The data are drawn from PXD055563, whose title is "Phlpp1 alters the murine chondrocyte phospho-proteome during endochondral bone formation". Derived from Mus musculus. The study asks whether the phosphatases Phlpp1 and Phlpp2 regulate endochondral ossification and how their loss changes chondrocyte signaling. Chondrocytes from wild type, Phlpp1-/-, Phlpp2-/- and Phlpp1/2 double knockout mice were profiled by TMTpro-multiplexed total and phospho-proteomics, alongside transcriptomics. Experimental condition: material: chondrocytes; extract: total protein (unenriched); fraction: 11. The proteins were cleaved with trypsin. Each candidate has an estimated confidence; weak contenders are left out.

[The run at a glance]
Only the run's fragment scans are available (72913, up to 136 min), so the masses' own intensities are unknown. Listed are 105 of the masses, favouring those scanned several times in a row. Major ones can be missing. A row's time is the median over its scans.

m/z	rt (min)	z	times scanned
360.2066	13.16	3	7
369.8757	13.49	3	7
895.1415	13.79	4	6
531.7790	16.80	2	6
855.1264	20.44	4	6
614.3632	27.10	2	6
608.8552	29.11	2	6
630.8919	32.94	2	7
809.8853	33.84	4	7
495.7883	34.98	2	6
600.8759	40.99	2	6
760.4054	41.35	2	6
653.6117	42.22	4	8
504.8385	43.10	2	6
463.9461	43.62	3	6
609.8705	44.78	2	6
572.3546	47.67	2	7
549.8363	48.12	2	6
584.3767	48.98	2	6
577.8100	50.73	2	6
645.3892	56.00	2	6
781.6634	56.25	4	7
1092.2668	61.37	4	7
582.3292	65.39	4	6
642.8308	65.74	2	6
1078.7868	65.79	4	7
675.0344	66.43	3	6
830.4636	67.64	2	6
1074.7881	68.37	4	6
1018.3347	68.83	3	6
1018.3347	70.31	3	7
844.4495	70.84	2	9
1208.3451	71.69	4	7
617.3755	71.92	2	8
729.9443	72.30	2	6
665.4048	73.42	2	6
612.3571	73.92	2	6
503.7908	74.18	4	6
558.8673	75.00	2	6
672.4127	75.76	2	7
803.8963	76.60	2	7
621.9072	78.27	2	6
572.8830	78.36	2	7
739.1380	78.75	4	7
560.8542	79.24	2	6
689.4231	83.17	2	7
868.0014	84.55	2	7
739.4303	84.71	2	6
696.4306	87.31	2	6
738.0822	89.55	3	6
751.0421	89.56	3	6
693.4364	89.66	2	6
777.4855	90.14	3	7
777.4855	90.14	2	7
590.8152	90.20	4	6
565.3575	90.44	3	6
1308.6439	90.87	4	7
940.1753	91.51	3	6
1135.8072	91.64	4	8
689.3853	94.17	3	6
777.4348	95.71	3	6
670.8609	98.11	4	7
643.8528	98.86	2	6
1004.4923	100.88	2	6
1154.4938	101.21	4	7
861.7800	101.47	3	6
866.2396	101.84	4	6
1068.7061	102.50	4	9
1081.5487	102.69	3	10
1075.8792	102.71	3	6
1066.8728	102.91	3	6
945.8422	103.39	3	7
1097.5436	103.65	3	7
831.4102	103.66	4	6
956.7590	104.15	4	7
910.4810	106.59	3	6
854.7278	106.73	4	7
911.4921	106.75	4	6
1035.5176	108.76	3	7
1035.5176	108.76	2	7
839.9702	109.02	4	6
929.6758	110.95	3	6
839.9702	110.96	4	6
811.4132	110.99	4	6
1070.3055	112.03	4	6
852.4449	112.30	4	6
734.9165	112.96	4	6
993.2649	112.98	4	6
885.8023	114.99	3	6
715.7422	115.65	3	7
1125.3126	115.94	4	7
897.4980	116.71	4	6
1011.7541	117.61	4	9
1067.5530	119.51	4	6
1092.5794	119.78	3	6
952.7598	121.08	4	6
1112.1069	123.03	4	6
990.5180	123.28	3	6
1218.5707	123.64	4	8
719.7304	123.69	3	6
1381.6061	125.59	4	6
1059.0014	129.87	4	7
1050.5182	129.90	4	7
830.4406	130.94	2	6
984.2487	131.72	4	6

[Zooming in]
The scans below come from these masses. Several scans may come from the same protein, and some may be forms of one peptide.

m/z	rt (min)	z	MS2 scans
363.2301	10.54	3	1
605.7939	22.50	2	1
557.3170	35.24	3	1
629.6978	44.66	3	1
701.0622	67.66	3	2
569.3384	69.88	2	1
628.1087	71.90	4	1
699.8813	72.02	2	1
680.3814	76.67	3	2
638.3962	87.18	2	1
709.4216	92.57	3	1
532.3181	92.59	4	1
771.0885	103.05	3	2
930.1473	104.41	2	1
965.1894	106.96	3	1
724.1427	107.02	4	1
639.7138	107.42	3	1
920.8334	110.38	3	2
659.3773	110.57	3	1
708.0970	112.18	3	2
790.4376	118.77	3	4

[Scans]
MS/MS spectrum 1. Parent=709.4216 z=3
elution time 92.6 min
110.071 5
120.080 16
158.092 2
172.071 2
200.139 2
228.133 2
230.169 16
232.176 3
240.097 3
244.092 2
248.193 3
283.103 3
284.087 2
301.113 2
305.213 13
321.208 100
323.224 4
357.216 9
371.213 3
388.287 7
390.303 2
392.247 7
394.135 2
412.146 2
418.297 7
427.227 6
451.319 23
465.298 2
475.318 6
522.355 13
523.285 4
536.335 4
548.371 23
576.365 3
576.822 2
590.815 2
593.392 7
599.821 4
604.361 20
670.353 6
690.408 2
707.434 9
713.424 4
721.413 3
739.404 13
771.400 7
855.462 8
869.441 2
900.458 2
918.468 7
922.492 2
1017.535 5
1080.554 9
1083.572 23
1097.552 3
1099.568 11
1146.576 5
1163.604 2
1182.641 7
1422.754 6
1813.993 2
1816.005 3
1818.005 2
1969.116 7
Assignment: (tmtpro)-SMFTFVEK(tmtpro)PK(tmtpro) - secure
Source protein: Synaptopodin (Synpo, Q8CC35)
Peaks accounted for:
  120.080 immonium F
  305.213 intact tag
  392.247 b_1
  451.319 y_1
  523.285 b_2
  548.371 y_2
  670.353 b_3
  771.400 b_4
  900.458 b_5-H2O
  918.468 b_5
  1017.535 b_6
  1146.576 b_7

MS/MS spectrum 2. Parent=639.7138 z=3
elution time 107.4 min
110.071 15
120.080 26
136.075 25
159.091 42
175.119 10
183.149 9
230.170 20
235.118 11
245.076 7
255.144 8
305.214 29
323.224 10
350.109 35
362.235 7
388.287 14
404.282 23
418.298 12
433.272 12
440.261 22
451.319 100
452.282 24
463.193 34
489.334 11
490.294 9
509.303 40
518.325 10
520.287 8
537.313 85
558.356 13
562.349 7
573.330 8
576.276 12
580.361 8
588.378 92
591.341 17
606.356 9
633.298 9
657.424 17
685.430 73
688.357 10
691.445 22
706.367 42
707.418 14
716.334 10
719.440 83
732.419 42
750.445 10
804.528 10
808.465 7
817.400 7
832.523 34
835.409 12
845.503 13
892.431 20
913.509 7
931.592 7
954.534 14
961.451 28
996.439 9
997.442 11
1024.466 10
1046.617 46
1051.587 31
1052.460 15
Assignment: (tmtpro)-FGPLIVDWPHK(tmtpro) - secure
Source protein: Cytoplasmic polyadenylation element-binding protein 4 (Cpeb4, Q7TN98)
Peaks accounted for:
  110.071 immonium H
  120.080 immonium F
  159.091 immonium W
  235.118 int. PH
  305.214 intact tag
  451.319 y_1
  452.282 b_1
  509.303 b_2
  588.378 y_2
  606.356 b_3
  685.430 y_3
  691.445 a_4
  719.440 b_4
  804.528 a_5
  832.523 b_5
  931.592 b_6
  1046.617 b_7

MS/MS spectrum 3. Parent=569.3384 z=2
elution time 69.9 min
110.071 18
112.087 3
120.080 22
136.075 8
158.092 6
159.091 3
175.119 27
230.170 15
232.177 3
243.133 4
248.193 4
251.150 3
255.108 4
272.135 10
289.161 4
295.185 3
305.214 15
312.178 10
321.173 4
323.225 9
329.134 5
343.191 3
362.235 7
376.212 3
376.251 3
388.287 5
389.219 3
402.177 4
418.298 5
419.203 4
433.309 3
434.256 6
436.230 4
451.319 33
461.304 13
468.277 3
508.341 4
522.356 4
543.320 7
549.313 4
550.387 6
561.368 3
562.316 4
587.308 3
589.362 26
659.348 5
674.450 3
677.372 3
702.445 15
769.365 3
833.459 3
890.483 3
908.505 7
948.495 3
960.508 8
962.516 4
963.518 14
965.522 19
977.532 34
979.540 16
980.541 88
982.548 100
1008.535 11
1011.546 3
Assignment: (tmtpro)-GVQLFNR - secure
Source protein: Synaptopodin (Synpo, Q8CC35)
Peaks accounted for:
  112.087 immonium R-NH3
  120.080 immonium F
  158.092 y_1-NH3
  175.119 y_1
  272.135 y_2-NH3
  289.161 y_2
  305.214 intact tag
  362.235 b_1
  389.219 int. QLF
  419.203 y_3-NH3
  433.309 a_2
  436.230 y_3
  461.304 b_2
  549.313 y_4
  561.368 a_3
  589.362 b_3
  674.450 a_4
  677.372 y_5
  702.445 b_4

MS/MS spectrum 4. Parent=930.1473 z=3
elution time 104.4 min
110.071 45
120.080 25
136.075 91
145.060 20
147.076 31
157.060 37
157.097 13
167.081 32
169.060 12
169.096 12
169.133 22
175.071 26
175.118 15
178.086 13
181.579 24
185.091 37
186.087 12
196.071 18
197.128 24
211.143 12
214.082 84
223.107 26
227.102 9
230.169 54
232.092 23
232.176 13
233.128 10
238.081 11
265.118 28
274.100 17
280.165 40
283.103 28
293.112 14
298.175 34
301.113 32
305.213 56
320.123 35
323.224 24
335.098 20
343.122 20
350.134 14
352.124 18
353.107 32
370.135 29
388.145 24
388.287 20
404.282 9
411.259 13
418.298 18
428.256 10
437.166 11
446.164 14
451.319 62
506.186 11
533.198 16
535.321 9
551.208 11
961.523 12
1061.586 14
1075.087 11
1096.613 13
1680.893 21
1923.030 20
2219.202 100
Assignment: unassigned

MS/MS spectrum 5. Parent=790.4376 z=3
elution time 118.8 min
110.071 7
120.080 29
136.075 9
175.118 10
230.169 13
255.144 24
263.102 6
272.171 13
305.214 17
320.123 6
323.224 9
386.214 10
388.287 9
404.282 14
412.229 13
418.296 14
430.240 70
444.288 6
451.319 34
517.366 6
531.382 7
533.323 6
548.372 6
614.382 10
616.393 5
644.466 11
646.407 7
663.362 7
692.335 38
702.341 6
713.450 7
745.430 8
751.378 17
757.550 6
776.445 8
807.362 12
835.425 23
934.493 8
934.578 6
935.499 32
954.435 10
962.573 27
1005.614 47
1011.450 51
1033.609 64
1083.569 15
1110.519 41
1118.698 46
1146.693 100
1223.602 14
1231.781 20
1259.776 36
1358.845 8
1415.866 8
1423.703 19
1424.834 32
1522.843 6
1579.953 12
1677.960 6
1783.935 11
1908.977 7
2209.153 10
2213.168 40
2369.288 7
Assignment: (tmtpro)-RPFGISALIVGFDFDGTPR - secure
Source protein: Proteasome subunit alpha type-7 (Psma7, Q9Z2U0)
Peaks accounted for:
  120.080 immonium F
  175.118 y_1
  255.144 y_2-NH3
  263.102 int. FD
  272.171 y_2
  305.214 intact tag
  320.123 int. GFD
  412.229 y_4-H2O
  430.240 y_4
  692.335 y_6
  745.430 b_4-NH3
  807.362 y_7
  934.578 a_6
  954.435 y_8
  962.573 b_6
  1005.614 a_7
  1011.450 y_9
  1033.609 b_7
  1110.519 y_10
  1118.698 a_8
  1146.693 b_8
  1223.602 y_11
  1231.781 a_9
  1259.776 b_9
  1358.845 b_10
  1415.866 b_11
  1677.960 b_13
  1908.977 y_18
  2369.288 precursor

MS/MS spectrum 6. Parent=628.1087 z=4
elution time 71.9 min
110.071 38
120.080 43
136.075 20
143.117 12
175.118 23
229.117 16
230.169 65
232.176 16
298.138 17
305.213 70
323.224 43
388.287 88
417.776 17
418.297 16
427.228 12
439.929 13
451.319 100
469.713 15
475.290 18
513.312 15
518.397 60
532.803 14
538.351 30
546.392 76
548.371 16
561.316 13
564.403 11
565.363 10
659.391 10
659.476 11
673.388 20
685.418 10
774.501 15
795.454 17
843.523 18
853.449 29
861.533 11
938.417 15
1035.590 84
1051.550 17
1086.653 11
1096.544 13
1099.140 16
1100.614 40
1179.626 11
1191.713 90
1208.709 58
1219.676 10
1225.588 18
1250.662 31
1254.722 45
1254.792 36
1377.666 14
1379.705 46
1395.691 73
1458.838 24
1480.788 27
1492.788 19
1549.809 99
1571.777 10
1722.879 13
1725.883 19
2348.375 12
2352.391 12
Assignment: K(tmtpro)ILDSVGIEADDDRLNK(tmtpro) - probable
Source protein: Large ribosomal subunit protein P2 (Rplp2, P99027)
Peaks accounted for:
  305.213 intact tag
  417.776 y_4^2+
  451.319 y_1
  475.290 y_5^2+
  518.397 a_2
  532.803 y_6^2+
  546.392 b_2
  565.363 y_2
  659.476 b_3
  774.501 b_4
  843.523 b_5-H2O
  861.533 b_5
  1179.626 y_7
  1250.662 y_8
  1379.705 y_9
  1492.788 y_10
  1549.809 y_11

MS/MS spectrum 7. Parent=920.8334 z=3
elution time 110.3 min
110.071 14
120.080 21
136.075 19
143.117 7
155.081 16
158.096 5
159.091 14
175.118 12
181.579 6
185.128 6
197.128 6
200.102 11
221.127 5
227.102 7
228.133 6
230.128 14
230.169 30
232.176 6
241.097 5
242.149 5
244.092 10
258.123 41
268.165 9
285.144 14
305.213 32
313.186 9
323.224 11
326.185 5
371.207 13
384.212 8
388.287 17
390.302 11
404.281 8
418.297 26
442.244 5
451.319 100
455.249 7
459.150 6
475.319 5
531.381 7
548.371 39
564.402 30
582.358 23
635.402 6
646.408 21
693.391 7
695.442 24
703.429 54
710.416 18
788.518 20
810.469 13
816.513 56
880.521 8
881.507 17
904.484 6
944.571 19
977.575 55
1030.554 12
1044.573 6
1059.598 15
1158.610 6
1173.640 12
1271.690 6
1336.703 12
Assignment: (tmtpro)-LLDGIQDNYTFAQPGIQMK(tmtpro) - secure
Source protein: TBC1 domain family member 22A (Tbc1d22a, Q8R5A6)
Peaks accounted for:
  120.080 immonium F
  136.075 immonium Y
  155.081 int. PG
  200.102 int. AQ
  242.149 int. IQ
  244.092 int. QD
  268.165 int. PGI
  305.213 intact tag
  390.302 a_1
  418.297 b_1
  451.319 y_1
  531.381 b_2
  582.358 y_2
  646.408 b_3
  693.391 y_3-NH3
  703.429 b_4
  710.416 y_3
  788.518 a_5
  816.513 b_5
  880.521 y_5
  944.571 b_6
  977.575 y_6
  1059.598 b_7
  1173.640 b_8
  1336.703 b_9

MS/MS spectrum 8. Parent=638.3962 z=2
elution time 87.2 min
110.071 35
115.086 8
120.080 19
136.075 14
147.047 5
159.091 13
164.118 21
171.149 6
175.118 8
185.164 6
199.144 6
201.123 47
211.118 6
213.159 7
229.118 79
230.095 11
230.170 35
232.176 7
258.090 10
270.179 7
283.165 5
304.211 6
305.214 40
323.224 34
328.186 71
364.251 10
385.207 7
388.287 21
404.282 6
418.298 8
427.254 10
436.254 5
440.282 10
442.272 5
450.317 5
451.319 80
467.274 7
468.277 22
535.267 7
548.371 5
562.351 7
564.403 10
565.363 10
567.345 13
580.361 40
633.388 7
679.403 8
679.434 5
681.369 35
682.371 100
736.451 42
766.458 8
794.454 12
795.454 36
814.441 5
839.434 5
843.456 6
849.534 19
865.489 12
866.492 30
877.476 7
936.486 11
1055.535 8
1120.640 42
Assignment: DIVVLGVEK(tmtpro) - secure
Source protein: Proteasome subunit alpha type-7 (Psma7, Q9Z2U0)
Peaks accounted for:
  201.123 a_2
  229.118 b_2
  270.179 int. VLG
  305.214 intact tag
  328.186 b_3
  427.254 b_4
  451.319 y_1
  562.351 y_2-H2O
  580.361 y_2
  679.434 y_3
  736.451 y_4
  849.534 y_5

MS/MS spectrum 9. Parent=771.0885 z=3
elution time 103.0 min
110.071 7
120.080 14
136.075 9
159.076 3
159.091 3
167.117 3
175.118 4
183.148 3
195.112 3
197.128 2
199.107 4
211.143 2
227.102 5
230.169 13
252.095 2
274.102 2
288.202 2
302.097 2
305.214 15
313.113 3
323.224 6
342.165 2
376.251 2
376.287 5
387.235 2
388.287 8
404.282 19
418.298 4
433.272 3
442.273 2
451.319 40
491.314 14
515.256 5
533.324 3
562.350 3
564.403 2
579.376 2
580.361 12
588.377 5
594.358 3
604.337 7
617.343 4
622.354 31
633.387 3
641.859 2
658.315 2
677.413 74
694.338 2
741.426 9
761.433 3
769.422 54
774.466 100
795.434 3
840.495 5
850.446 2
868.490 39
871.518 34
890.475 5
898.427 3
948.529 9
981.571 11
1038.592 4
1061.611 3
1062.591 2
Assignment: (tmtpro)-VSMFVLGTGDEPPPEK(tmtpro) - secure
Source protein: Myoferlin (Myof, Q69ZN7)
Peaks accounted for:
  120.080 immonium F
  159.076 int. GT
  167.117 int. PP-CO
  195.112 int. PP
  199.107 int. EP-CO
  227.102 int. EP
  274.102 int. TGD
  302.097 int. GDE
  305.214 intact tag
  376.287 a_1
  404.282 b_1
  451.319 y_1
  491.314 b_2
  562.350 y_2-H2O
  580.361 y_2
  594.358 a_3
  604.337 b_3-H2O
  622.354 b_3
  677.413 y_3
  741.426 a_4
  769.422 b_4
  774.466 y_4
  840.495 a_5
  868.490 b_5
  871.518 y_5
  981.571 b_6
  1038.592 b_7

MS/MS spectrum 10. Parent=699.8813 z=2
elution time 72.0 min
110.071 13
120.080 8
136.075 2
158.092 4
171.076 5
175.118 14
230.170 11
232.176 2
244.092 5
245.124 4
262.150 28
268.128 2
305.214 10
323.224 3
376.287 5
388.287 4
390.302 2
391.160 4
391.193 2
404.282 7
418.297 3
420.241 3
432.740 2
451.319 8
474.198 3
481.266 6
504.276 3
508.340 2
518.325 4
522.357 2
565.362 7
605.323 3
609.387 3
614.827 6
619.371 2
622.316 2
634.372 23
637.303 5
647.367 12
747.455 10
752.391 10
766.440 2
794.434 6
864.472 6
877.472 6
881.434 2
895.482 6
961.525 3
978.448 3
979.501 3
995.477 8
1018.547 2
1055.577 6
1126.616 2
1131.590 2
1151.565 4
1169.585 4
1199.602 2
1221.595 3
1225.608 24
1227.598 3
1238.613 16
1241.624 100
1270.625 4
Assignment: (tmtpro)-VNEFTLESR - secure
Source protein: Synaptopodin (Synpo, Q8CC35)
Peaks accounted for:
  120.080 immonium F
  158.092 y_1-NH3
  175.118 y_1
  245.124 y_2-NH3
  262.150 y_2
  305.214 intact tag
  376.287 a_1
  391.160 int. NEF
  391.193 y_3
  404.282 b_1
  504.276 y_4
  518.325 b_2
  605.323 y_5
  619.371 a_3
  647.367 b_3
  752.391 y_6
  766.440 a_4
  794.434 b_4
  877.472 b_5-H2O
  881.434 y_7
  895.482 b_5
  978.448 y_8-NH3
  995.477 y_8
Probably mixed in: (tmtpro)-LTDIHGNALQYNK(tmtpro), charge 3, m/z 699.06; its peaks: y_1 451.319, y_2 565.362, b_3 634.372, b_4 747.455, b_7 1055.577, b_8 1126.616

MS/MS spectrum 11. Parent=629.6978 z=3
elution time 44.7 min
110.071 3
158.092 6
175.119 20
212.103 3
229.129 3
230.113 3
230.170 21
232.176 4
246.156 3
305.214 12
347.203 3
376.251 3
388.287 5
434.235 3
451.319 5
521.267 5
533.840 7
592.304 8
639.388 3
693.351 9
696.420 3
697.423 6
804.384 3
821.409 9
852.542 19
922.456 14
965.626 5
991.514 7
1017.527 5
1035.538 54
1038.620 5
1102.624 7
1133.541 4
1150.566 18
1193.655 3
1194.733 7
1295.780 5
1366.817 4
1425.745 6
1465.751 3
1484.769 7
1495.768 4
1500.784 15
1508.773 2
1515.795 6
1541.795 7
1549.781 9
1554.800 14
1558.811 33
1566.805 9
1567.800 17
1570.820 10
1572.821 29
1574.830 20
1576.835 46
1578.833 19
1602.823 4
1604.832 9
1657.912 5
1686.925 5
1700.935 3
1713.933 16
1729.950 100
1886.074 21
Assignment: (tmtpro)-K(tmtpro)DLTQTASSTAR - secure
Source protein: Myoferlin (Myof, Q69ZN7)
Peaks accounted for:
  158.092 y_1-NH3
  175.119 y_1
  229.129 y_2-NH3
  246.156 y_2
  305.214 intact tag
  347.203 y_3
  434.235 y_4
  521.267 y_5
  533.840 b_4^2+
  592.304 y_6
  639.388 b_6-H2O^2+
  693.351 y_7
  804.384 y_8-NH3
  821.409 y_8
  852.542 b_2
  922.456 y_9
  965.626 b_3
  1017.527 y_10-H2O
  1035.538 y_10
  1133.541 y_11-NH3
  1150.566 y_11
  1194.733 b_5
  1295.780 b_6
  1366.817 b_7

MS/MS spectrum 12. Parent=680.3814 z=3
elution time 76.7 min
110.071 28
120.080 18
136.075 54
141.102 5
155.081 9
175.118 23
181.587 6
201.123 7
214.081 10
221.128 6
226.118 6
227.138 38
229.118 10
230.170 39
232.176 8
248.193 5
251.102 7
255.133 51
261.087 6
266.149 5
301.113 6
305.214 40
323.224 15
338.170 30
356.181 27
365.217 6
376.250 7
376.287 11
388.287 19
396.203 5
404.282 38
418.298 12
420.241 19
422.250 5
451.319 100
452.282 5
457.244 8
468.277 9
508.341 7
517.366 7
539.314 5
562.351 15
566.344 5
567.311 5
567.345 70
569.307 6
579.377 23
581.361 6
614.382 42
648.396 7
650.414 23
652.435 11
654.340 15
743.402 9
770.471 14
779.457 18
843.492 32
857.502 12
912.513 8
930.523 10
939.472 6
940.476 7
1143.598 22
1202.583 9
Assignment: (tmtpro)-VYIYSSGSVEAQK(tmtpro) - secure
Source protein: Enolase-phosphatase E1 (Enoph1, Q8BGB7)
Peaks accounted for:
  136.075 immonium Y
  305.214 intact tag
  376.287 a_1
  404.282 b_1
  451.319 y_1
  562.351 y_2-NH3
  567.345 b_2
  579.377 y_2
  650.414 y_3
  652.435 a_3
  779.457 y_4
  843.492 b_4
  912.513 b_5-H2O
  930.523 b_5
  1143.598 b_8-H2O

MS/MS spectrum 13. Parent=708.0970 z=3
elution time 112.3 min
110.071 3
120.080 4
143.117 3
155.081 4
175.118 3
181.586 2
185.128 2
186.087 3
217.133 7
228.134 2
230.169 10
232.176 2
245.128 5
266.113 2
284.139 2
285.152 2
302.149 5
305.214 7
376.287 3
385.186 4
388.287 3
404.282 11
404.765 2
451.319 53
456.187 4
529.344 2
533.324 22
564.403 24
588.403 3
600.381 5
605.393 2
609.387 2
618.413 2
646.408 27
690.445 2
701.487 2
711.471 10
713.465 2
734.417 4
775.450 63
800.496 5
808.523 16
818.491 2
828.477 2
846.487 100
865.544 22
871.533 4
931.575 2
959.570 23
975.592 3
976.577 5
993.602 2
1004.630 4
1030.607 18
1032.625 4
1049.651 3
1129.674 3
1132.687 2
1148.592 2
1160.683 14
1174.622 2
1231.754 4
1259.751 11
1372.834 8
Assignment: (tmtpro)-VEIEAIAVQGPFIK(tmtpro) - secure
Source protein: 2-iminobutanoate/2-iminopropanoate deaminase (Rida, P52760)
Peaks accounted for:
  120.080 immonium F
  155.081 int. GP
  185.128 int. AI
  186.087 int. QG
  217.133 int. PF-CO
  228.134 int. VQ
  245.128 int. PF
  302.149 int. GPF
  305.214 intact tag
  376.287 a_1
  404.282 b_1
  404.765 y_4^2+
  451.319 y_1
  533.324 b_2
  564.403 y_2
  618.413 a_3
  646.408 b_3
  711.471 y_3
  775.450 b_4
  808.523 y_4
  818.491 a_5
  828.477 b_5-H2O
  846.487 b_5
  865.544 y_5
  931.575 a_6
  959.570 b_6
  976.577 y_6-NH3
  993.602 y_6
  1030.607 b_7
  1129.674 b_8

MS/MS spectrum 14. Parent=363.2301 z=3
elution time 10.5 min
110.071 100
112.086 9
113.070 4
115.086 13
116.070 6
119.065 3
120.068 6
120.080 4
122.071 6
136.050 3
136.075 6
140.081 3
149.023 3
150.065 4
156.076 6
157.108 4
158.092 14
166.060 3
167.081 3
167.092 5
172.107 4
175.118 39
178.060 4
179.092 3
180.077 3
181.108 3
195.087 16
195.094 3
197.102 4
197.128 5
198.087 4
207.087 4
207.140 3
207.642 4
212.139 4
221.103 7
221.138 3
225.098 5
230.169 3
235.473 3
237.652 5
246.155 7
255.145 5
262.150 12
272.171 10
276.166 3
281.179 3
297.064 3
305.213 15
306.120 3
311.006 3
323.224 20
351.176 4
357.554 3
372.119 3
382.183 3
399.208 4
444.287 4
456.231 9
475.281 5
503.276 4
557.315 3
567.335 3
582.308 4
Assignment: none found

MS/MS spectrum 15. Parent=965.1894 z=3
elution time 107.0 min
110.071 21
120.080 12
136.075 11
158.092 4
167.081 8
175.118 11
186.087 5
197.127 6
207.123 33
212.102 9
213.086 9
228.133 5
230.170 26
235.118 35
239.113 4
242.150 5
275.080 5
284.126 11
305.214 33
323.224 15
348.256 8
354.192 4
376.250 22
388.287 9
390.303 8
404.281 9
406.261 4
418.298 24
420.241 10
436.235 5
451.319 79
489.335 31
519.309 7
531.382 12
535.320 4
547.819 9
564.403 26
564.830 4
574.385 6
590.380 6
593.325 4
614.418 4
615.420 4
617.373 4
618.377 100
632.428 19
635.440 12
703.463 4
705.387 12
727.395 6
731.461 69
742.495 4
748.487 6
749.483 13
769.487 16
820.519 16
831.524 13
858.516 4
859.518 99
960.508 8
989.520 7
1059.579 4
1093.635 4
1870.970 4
Assignment: (tmtpro)-AIELQPHFPDAYC(cam)NLANALK(tmtpro) - secure
Source protein: UDP-N-acetylglucosamine--peptide N-acetylglucosaminyltransferase 110 kDa subunit (Ogt, Q8CGY8)
Peaks accounted for:
  110.071 immonium H
  120.080 immonium F
  136.075 immonium Y
  158.092 int. AN-CO
  186.087 int. AN
  207.123 int. PH-CO
  213.086 int. PD
  228.133 int. NL
  235.118 int. PH
  242.150 int. LQ
  275.080 int. C(cam)N
  284.126 int. PDA
  305.214 intact tag
  348.256 a_1
  376.250 b_1
  451.319 y_1
  489.335 b_2
  564.403 y_2
  590.380 a_3
  618.377 b_3
  635.440 y_3
  703.463 a_4
  731.461 b_4
  749.483 y_4
  820.519 y_5
  831.524 a_5
  859.518 b_5
  1093.635 b_7

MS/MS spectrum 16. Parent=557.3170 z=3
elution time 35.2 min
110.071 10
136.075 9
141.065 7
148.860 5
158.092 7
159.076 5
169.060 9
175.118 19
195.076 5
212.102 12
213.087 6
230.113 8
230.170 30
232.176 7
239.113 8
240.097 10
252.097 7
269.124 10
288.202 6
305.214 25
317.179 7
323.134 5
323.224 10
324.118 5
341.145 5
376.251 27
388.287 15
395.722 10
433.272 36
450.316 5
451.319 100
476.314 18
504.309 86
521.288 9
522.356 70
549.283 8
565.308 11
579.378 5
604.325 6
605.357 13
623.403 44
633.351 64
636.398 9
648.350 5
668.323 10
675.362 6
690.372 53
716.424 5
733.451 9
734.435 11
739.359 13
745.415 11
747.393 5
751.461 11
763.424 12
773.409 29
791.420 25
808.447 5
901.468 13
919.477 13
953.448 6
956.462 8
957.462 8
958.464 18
Assignment: (tmtpro)-AGAEGTQQTAK(tmtpro) - secure
Source protein: Zinc finger CCCH domain-containing protein 8 (Zc3h8, Q9JJ48)
Peaks accounted for:
  141.065 int. GT-H2O
  159.076 int. GT
  212.102 int. TQ-H2O
  230.113 int. TQ
  305.214 intact tag
  376.251 b_1
  433.272 b_2
  451.319 y_1
  476.314 a_3
  504.309 b_3
  522.356 y_2
  605.357 a_4
  623.403 y_3
  633.351 b_4
  690.372 b_5
  733.451 y_4-H2O
  734.435 y_4-NH3
  751.461 y_4
  763.424 a_6
  773.409 b_6-H2O
  791.420 b_6
  901.468 b_7-H2O
  919.477 b_7

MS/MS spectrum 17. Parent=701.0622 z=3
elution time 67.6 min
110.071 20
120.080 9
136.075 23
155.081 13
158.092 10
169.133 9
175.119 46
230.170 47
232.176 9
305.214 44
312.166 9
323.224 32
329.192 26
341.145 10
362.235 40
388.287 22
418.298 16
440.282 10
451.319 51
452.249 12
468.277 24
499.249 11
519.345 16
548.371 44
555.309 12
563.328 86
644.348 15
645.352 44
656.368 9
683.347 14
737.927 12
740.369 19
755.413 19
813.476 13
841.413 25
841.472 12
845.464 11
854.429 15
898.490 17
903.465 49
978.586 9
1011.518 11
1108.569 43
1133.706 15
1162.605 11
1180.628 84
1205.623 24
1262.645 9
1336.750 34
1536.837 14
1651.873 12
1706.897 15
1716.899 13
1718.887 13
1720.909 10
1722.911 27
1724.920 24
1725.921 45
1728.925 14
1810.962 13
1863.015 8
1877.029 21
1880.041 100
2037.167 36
Assignment: (tmtpro)-M(ox)LSNK(tmtpro)PQDFQIR - probable
Source protein: Myoferlin (Myof, Q69ZN7)
Peaks accounted for:
  120.080 immonium F
  158.092 y_1-NH3
  175.119 y_1
  305.214 intact tag
  452.249 b_1
  563.328 y_4
  898.490 b_10-H2O^2+
  903.465 y_7
  1536.837 y_10

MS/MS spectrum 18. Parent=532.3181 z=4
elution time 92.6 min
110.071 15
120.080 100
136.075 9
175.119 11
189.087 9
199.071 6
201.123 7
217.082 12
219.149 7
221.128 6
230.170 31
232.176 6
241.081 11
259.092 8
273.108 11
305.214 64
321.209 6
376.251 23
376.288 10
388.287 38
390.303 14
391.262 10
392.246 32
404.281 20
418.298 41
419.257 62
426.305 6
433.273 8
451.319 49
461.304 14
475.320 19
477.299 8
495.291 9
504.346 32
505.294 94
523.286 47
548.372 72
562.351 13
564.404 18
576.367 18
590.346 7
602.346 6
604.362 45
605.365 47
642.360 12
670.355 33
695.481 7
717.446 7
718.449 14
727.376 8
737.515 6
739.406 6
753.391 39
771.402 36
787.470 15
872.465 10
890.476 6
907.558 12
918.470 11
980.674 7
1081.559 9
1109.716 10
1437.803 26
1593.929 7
Same neutral mass as scan 1, at another charge and at about the same time. Shared peaks include that scan's b_1, b_2, b_3, b_4, b_5, y_1 and y_2.
Assignment: (tmtpro)-SMFTFVEK(tmtpro)PK(tmtpro) - secure
Source protein: Synaptopodin (Synpo, Q8CC35)
Peaks accounted for:
  120.080 immonium F
  305.214 intact tag
  392.246 b_1
  451.319 y_1
  495.291 a_2
  523.286 b_2
  548.372 y_2
  642.360 a_3
  670.355 b_3
  753.391 b_4-H2O
  771.402 b_4
  890.476 a_5
  918.470 b_5
  980.674 y_3
  1109.716 y_4

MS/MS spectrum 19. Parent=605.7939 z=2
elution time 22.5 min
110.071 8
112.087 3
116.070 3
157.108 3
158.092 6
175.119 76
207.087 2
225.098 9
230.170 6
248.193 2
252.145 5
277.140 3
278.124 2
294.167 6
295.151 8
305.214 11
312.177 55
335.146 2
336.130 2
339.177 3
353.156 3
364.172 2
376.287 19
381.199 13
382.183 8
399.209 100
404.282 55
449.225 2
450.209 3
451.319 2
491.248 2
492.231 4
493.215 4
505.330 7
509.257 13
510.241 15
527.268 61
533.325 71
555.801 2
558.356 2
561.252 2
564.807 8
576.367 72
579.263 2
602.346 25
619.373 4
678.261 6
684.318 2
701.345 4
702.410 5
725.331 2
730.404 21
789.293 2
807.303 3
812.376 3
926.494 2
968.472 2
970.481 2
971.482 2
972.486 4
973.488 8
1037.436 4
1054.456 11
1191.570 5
Assignment: (tmtpro)-VEC(triox)QSHR - probable
Source protein: Proteasome subunit alpha type-7 (Psma7, Q9Z2U0)
Peaks accounted for:
  110.071 immonium H
  112.087 immonium R-NH3
  157.108 y_1-H2O
  158.092 y_1-NH3
  175.119 y_1
  207.087 int. SH-H2O
  225.098 int. SH
  294.167 y_2-H2O
  295.151 y_2-NH3
  305.214 intact tag
  312.177 y_2
  335.146 int. QSH-H2O
  353.156 int. QSH
  376.287 a_1
  381.199 y_3-H2O
  382.183 y_3-NH3
  399.209 y_3
  404.282 b_1
  505.330 a_2
  509.257 y_4-H2O
  510.241 y_4-NH3
  527.268 y_4
  533.325 b_2
  678.261 y_5
  684.318 b_3
  789.293 y_6-H2O
  807.303 y_6
  812.376 b_4

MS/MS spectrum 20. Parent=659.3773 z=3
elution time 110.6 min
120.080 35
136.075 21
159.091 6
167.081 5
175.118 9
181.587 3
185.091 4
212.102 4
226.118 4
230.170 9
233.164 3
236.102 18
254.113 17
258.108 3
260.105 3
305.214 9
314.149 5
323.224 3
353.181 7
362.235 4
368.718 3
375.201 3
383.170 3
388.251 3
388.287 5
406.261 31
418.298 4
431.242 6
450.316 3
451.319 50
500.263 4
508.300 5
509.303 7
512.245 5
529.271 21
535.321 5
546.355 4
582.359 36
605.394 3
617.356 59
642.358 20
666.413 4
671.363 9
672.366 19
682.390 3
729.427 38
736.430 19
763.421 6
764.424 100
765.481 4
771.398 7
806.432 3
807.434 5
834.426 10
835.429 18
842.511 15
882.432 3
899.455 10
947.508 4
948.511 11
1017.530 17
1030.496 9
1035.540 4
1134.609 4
Assignment: (tmtpro)-TPNFPSSVLFMK(tmtpro) - secure
Source protein: Myoferlin (Myof, Q69ZN7)
Peaks accounted for:
  120.080 immonium F
  167.081 int. PS-H2O
  185.091 int. PS
  212.102 int. PN
  305.214 intact tag
  406.261 b_1
  451.319 y_1
  582.359 y_2
  617.356 b_3
  729.427 y_3
  736.430 a_4
  764.424 b_4
  842.511 y_4
  948.511 b_6
  1017.530 b_7-H2O
  1035.540 b_7
  1134.609 b_8
Probably mixed in: (tmtpro)-GFYYLMQELPQER, charge 3, m/z 660.01; its peaks: y_1 175.118, b_2 509.303, y_4 529.271, y_5 642.358, b_3 672.366, y_6 771.398, b_4 835.429, y_7 899.455, y_8 1030.496

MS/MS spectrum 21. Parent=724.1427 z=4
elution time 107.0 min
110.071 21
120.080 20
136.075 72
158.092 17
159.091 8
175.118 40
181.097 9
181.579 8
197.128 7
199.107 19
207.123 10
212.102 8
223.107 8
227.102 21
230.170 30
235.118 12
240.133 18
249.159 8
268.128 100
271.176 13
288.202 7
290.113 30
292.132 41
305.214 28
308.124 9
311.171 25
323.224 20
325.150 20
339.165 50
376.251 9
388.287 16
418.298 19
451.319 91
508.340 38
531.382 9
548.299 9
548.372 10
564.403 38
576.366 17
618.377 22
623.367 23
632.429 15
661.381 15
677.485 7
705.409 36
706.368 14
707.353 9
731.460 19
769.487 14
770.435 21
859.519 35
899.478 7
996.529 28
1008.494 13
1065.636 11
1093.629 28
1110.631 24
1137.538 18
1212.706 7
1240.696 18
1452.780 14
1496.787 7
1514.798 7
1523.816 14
Same neutral mass as scan 15, at another charge and at about the same time. Recurring here: that scan's b_1, b_3, b_4, b_5, b_7, y_1 and y_2.
Assignment: (tmtpro)-AIELQPHFPDAYC(cam)NLANALK(tmtpro) - secure
Source protein: UDP-N-acetylglucosamine--peptide N-acetylglucosaminyltransferase 110 kDa subunit (Ogt, Q8CGY8)
Peaks accounted for:
  110.071 immonium H
  120.080 immonium F
  136.075 immonium Y
  305.214 intact tag
  376.251 b_1
  451.319 y_1
  564.403 y_2
  618.377 b_3
  731.460 b_4
  859.519 b_5
  1065.636 a_7
  1093.629 b_7
  1212.706 a_8
  1240.696 b_8
  1452.780 b_10
  1523.816 b_11

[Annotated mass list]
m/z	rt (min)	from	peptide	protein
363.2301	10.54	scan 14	unlabelled	-
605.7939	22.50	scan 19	(tmtpro)-VEC(triox)QSHR	Psma7
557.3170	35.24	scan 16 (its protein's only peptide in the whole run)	(tmtpro)-AGAEGTQQTAK(tmtpro)	Zc3h8 (rests on one peptide)
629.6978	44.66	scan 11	(tmtpro)-K(tmtpro)DLTQTASSTAR	Myof
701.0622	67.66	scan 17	(tmtpro)-M(ox)LSNK(tmtpro)PQDFQIR	Myof
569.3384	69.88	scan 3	(tmtpro)-GVQLFNR	Synpo
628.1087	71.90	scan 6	K(tmtpro)ILDSVGIEADDDRLNK(tmtpro)	Rplp2
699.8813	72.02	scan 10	(tmtpro)-VNEFTLESR	Synpo
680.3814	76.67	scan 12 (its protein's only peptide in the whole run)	(tmtpro)-VYIYSSGSVEAQK(tmtpro)	Enoph1 (rests on one peptide)
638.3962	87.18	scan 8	DIVVLGVEK(tmtpro)	Psma7
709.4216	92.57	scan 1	(tmtpro)-SMFTFVEK(tmtpro)PK(tmtpro)	Synpo
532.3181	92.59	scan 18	(tmtpro)-SMFTFVEK(tmtpro)PK(tmtpro)	Synpo
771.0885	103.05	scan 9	(tmtpro)-VSMFVLGTGDEPPPEK(tmtpro)	Myof
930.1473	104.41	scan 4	unlabelled	-
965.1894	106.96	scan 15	(tmtpro)-AIELQPHFPDAYC(cam)NLANALK(tmtpro)	Ogt
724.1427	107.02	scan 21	(tmtpro)-AIELQPHFPDAYC(cam)NLANALK(tmtpro)	Ogt
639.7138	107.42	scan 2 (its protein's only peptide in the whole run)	(tmtpro)-FGPLIVDWPHK(tmtpro)	Cpeb4 (rests on one peptide)
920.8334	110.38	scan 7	(tmtpro)-LLDGIQDNYTFAQPGIQMK(tmtpro)	Tbc1d22a
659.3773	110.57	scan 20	(tmtpro)-TPNFPSSVLFMK(tmtpro)	Myof
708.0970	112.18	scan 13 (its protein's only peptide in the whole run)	(tmtpro)-VEIEAIAVQGPFIK(tmtpro)	Rida (rests on one peptide)
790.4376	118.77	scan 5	(tmtpro)-RPFGISALIVGFDFDGTPR	Psma7

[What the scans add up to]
- Scans 1, 3, 10 and 18: 3 peptides of Synaptopodin (Synpo, Q8CC35). These scans cover residues 164-170, 175-183 and 610-619 of its 929 residues.
- Scans 5, 8 and 19: 3 peptides of Proteasome subunit alpha type-7 (Psma7, Q9Z2U0). These scans cover residues 39-47, 89-95 and 125-143 of its 248 residues.
- Scans 9, 11, 17 and 20: 4 peptides of Myoferlin (Myof, Q69ZN7). These scans cover residues 191-202, 318-333, 1016-1027 and 1336-1347 of its 2048 residues.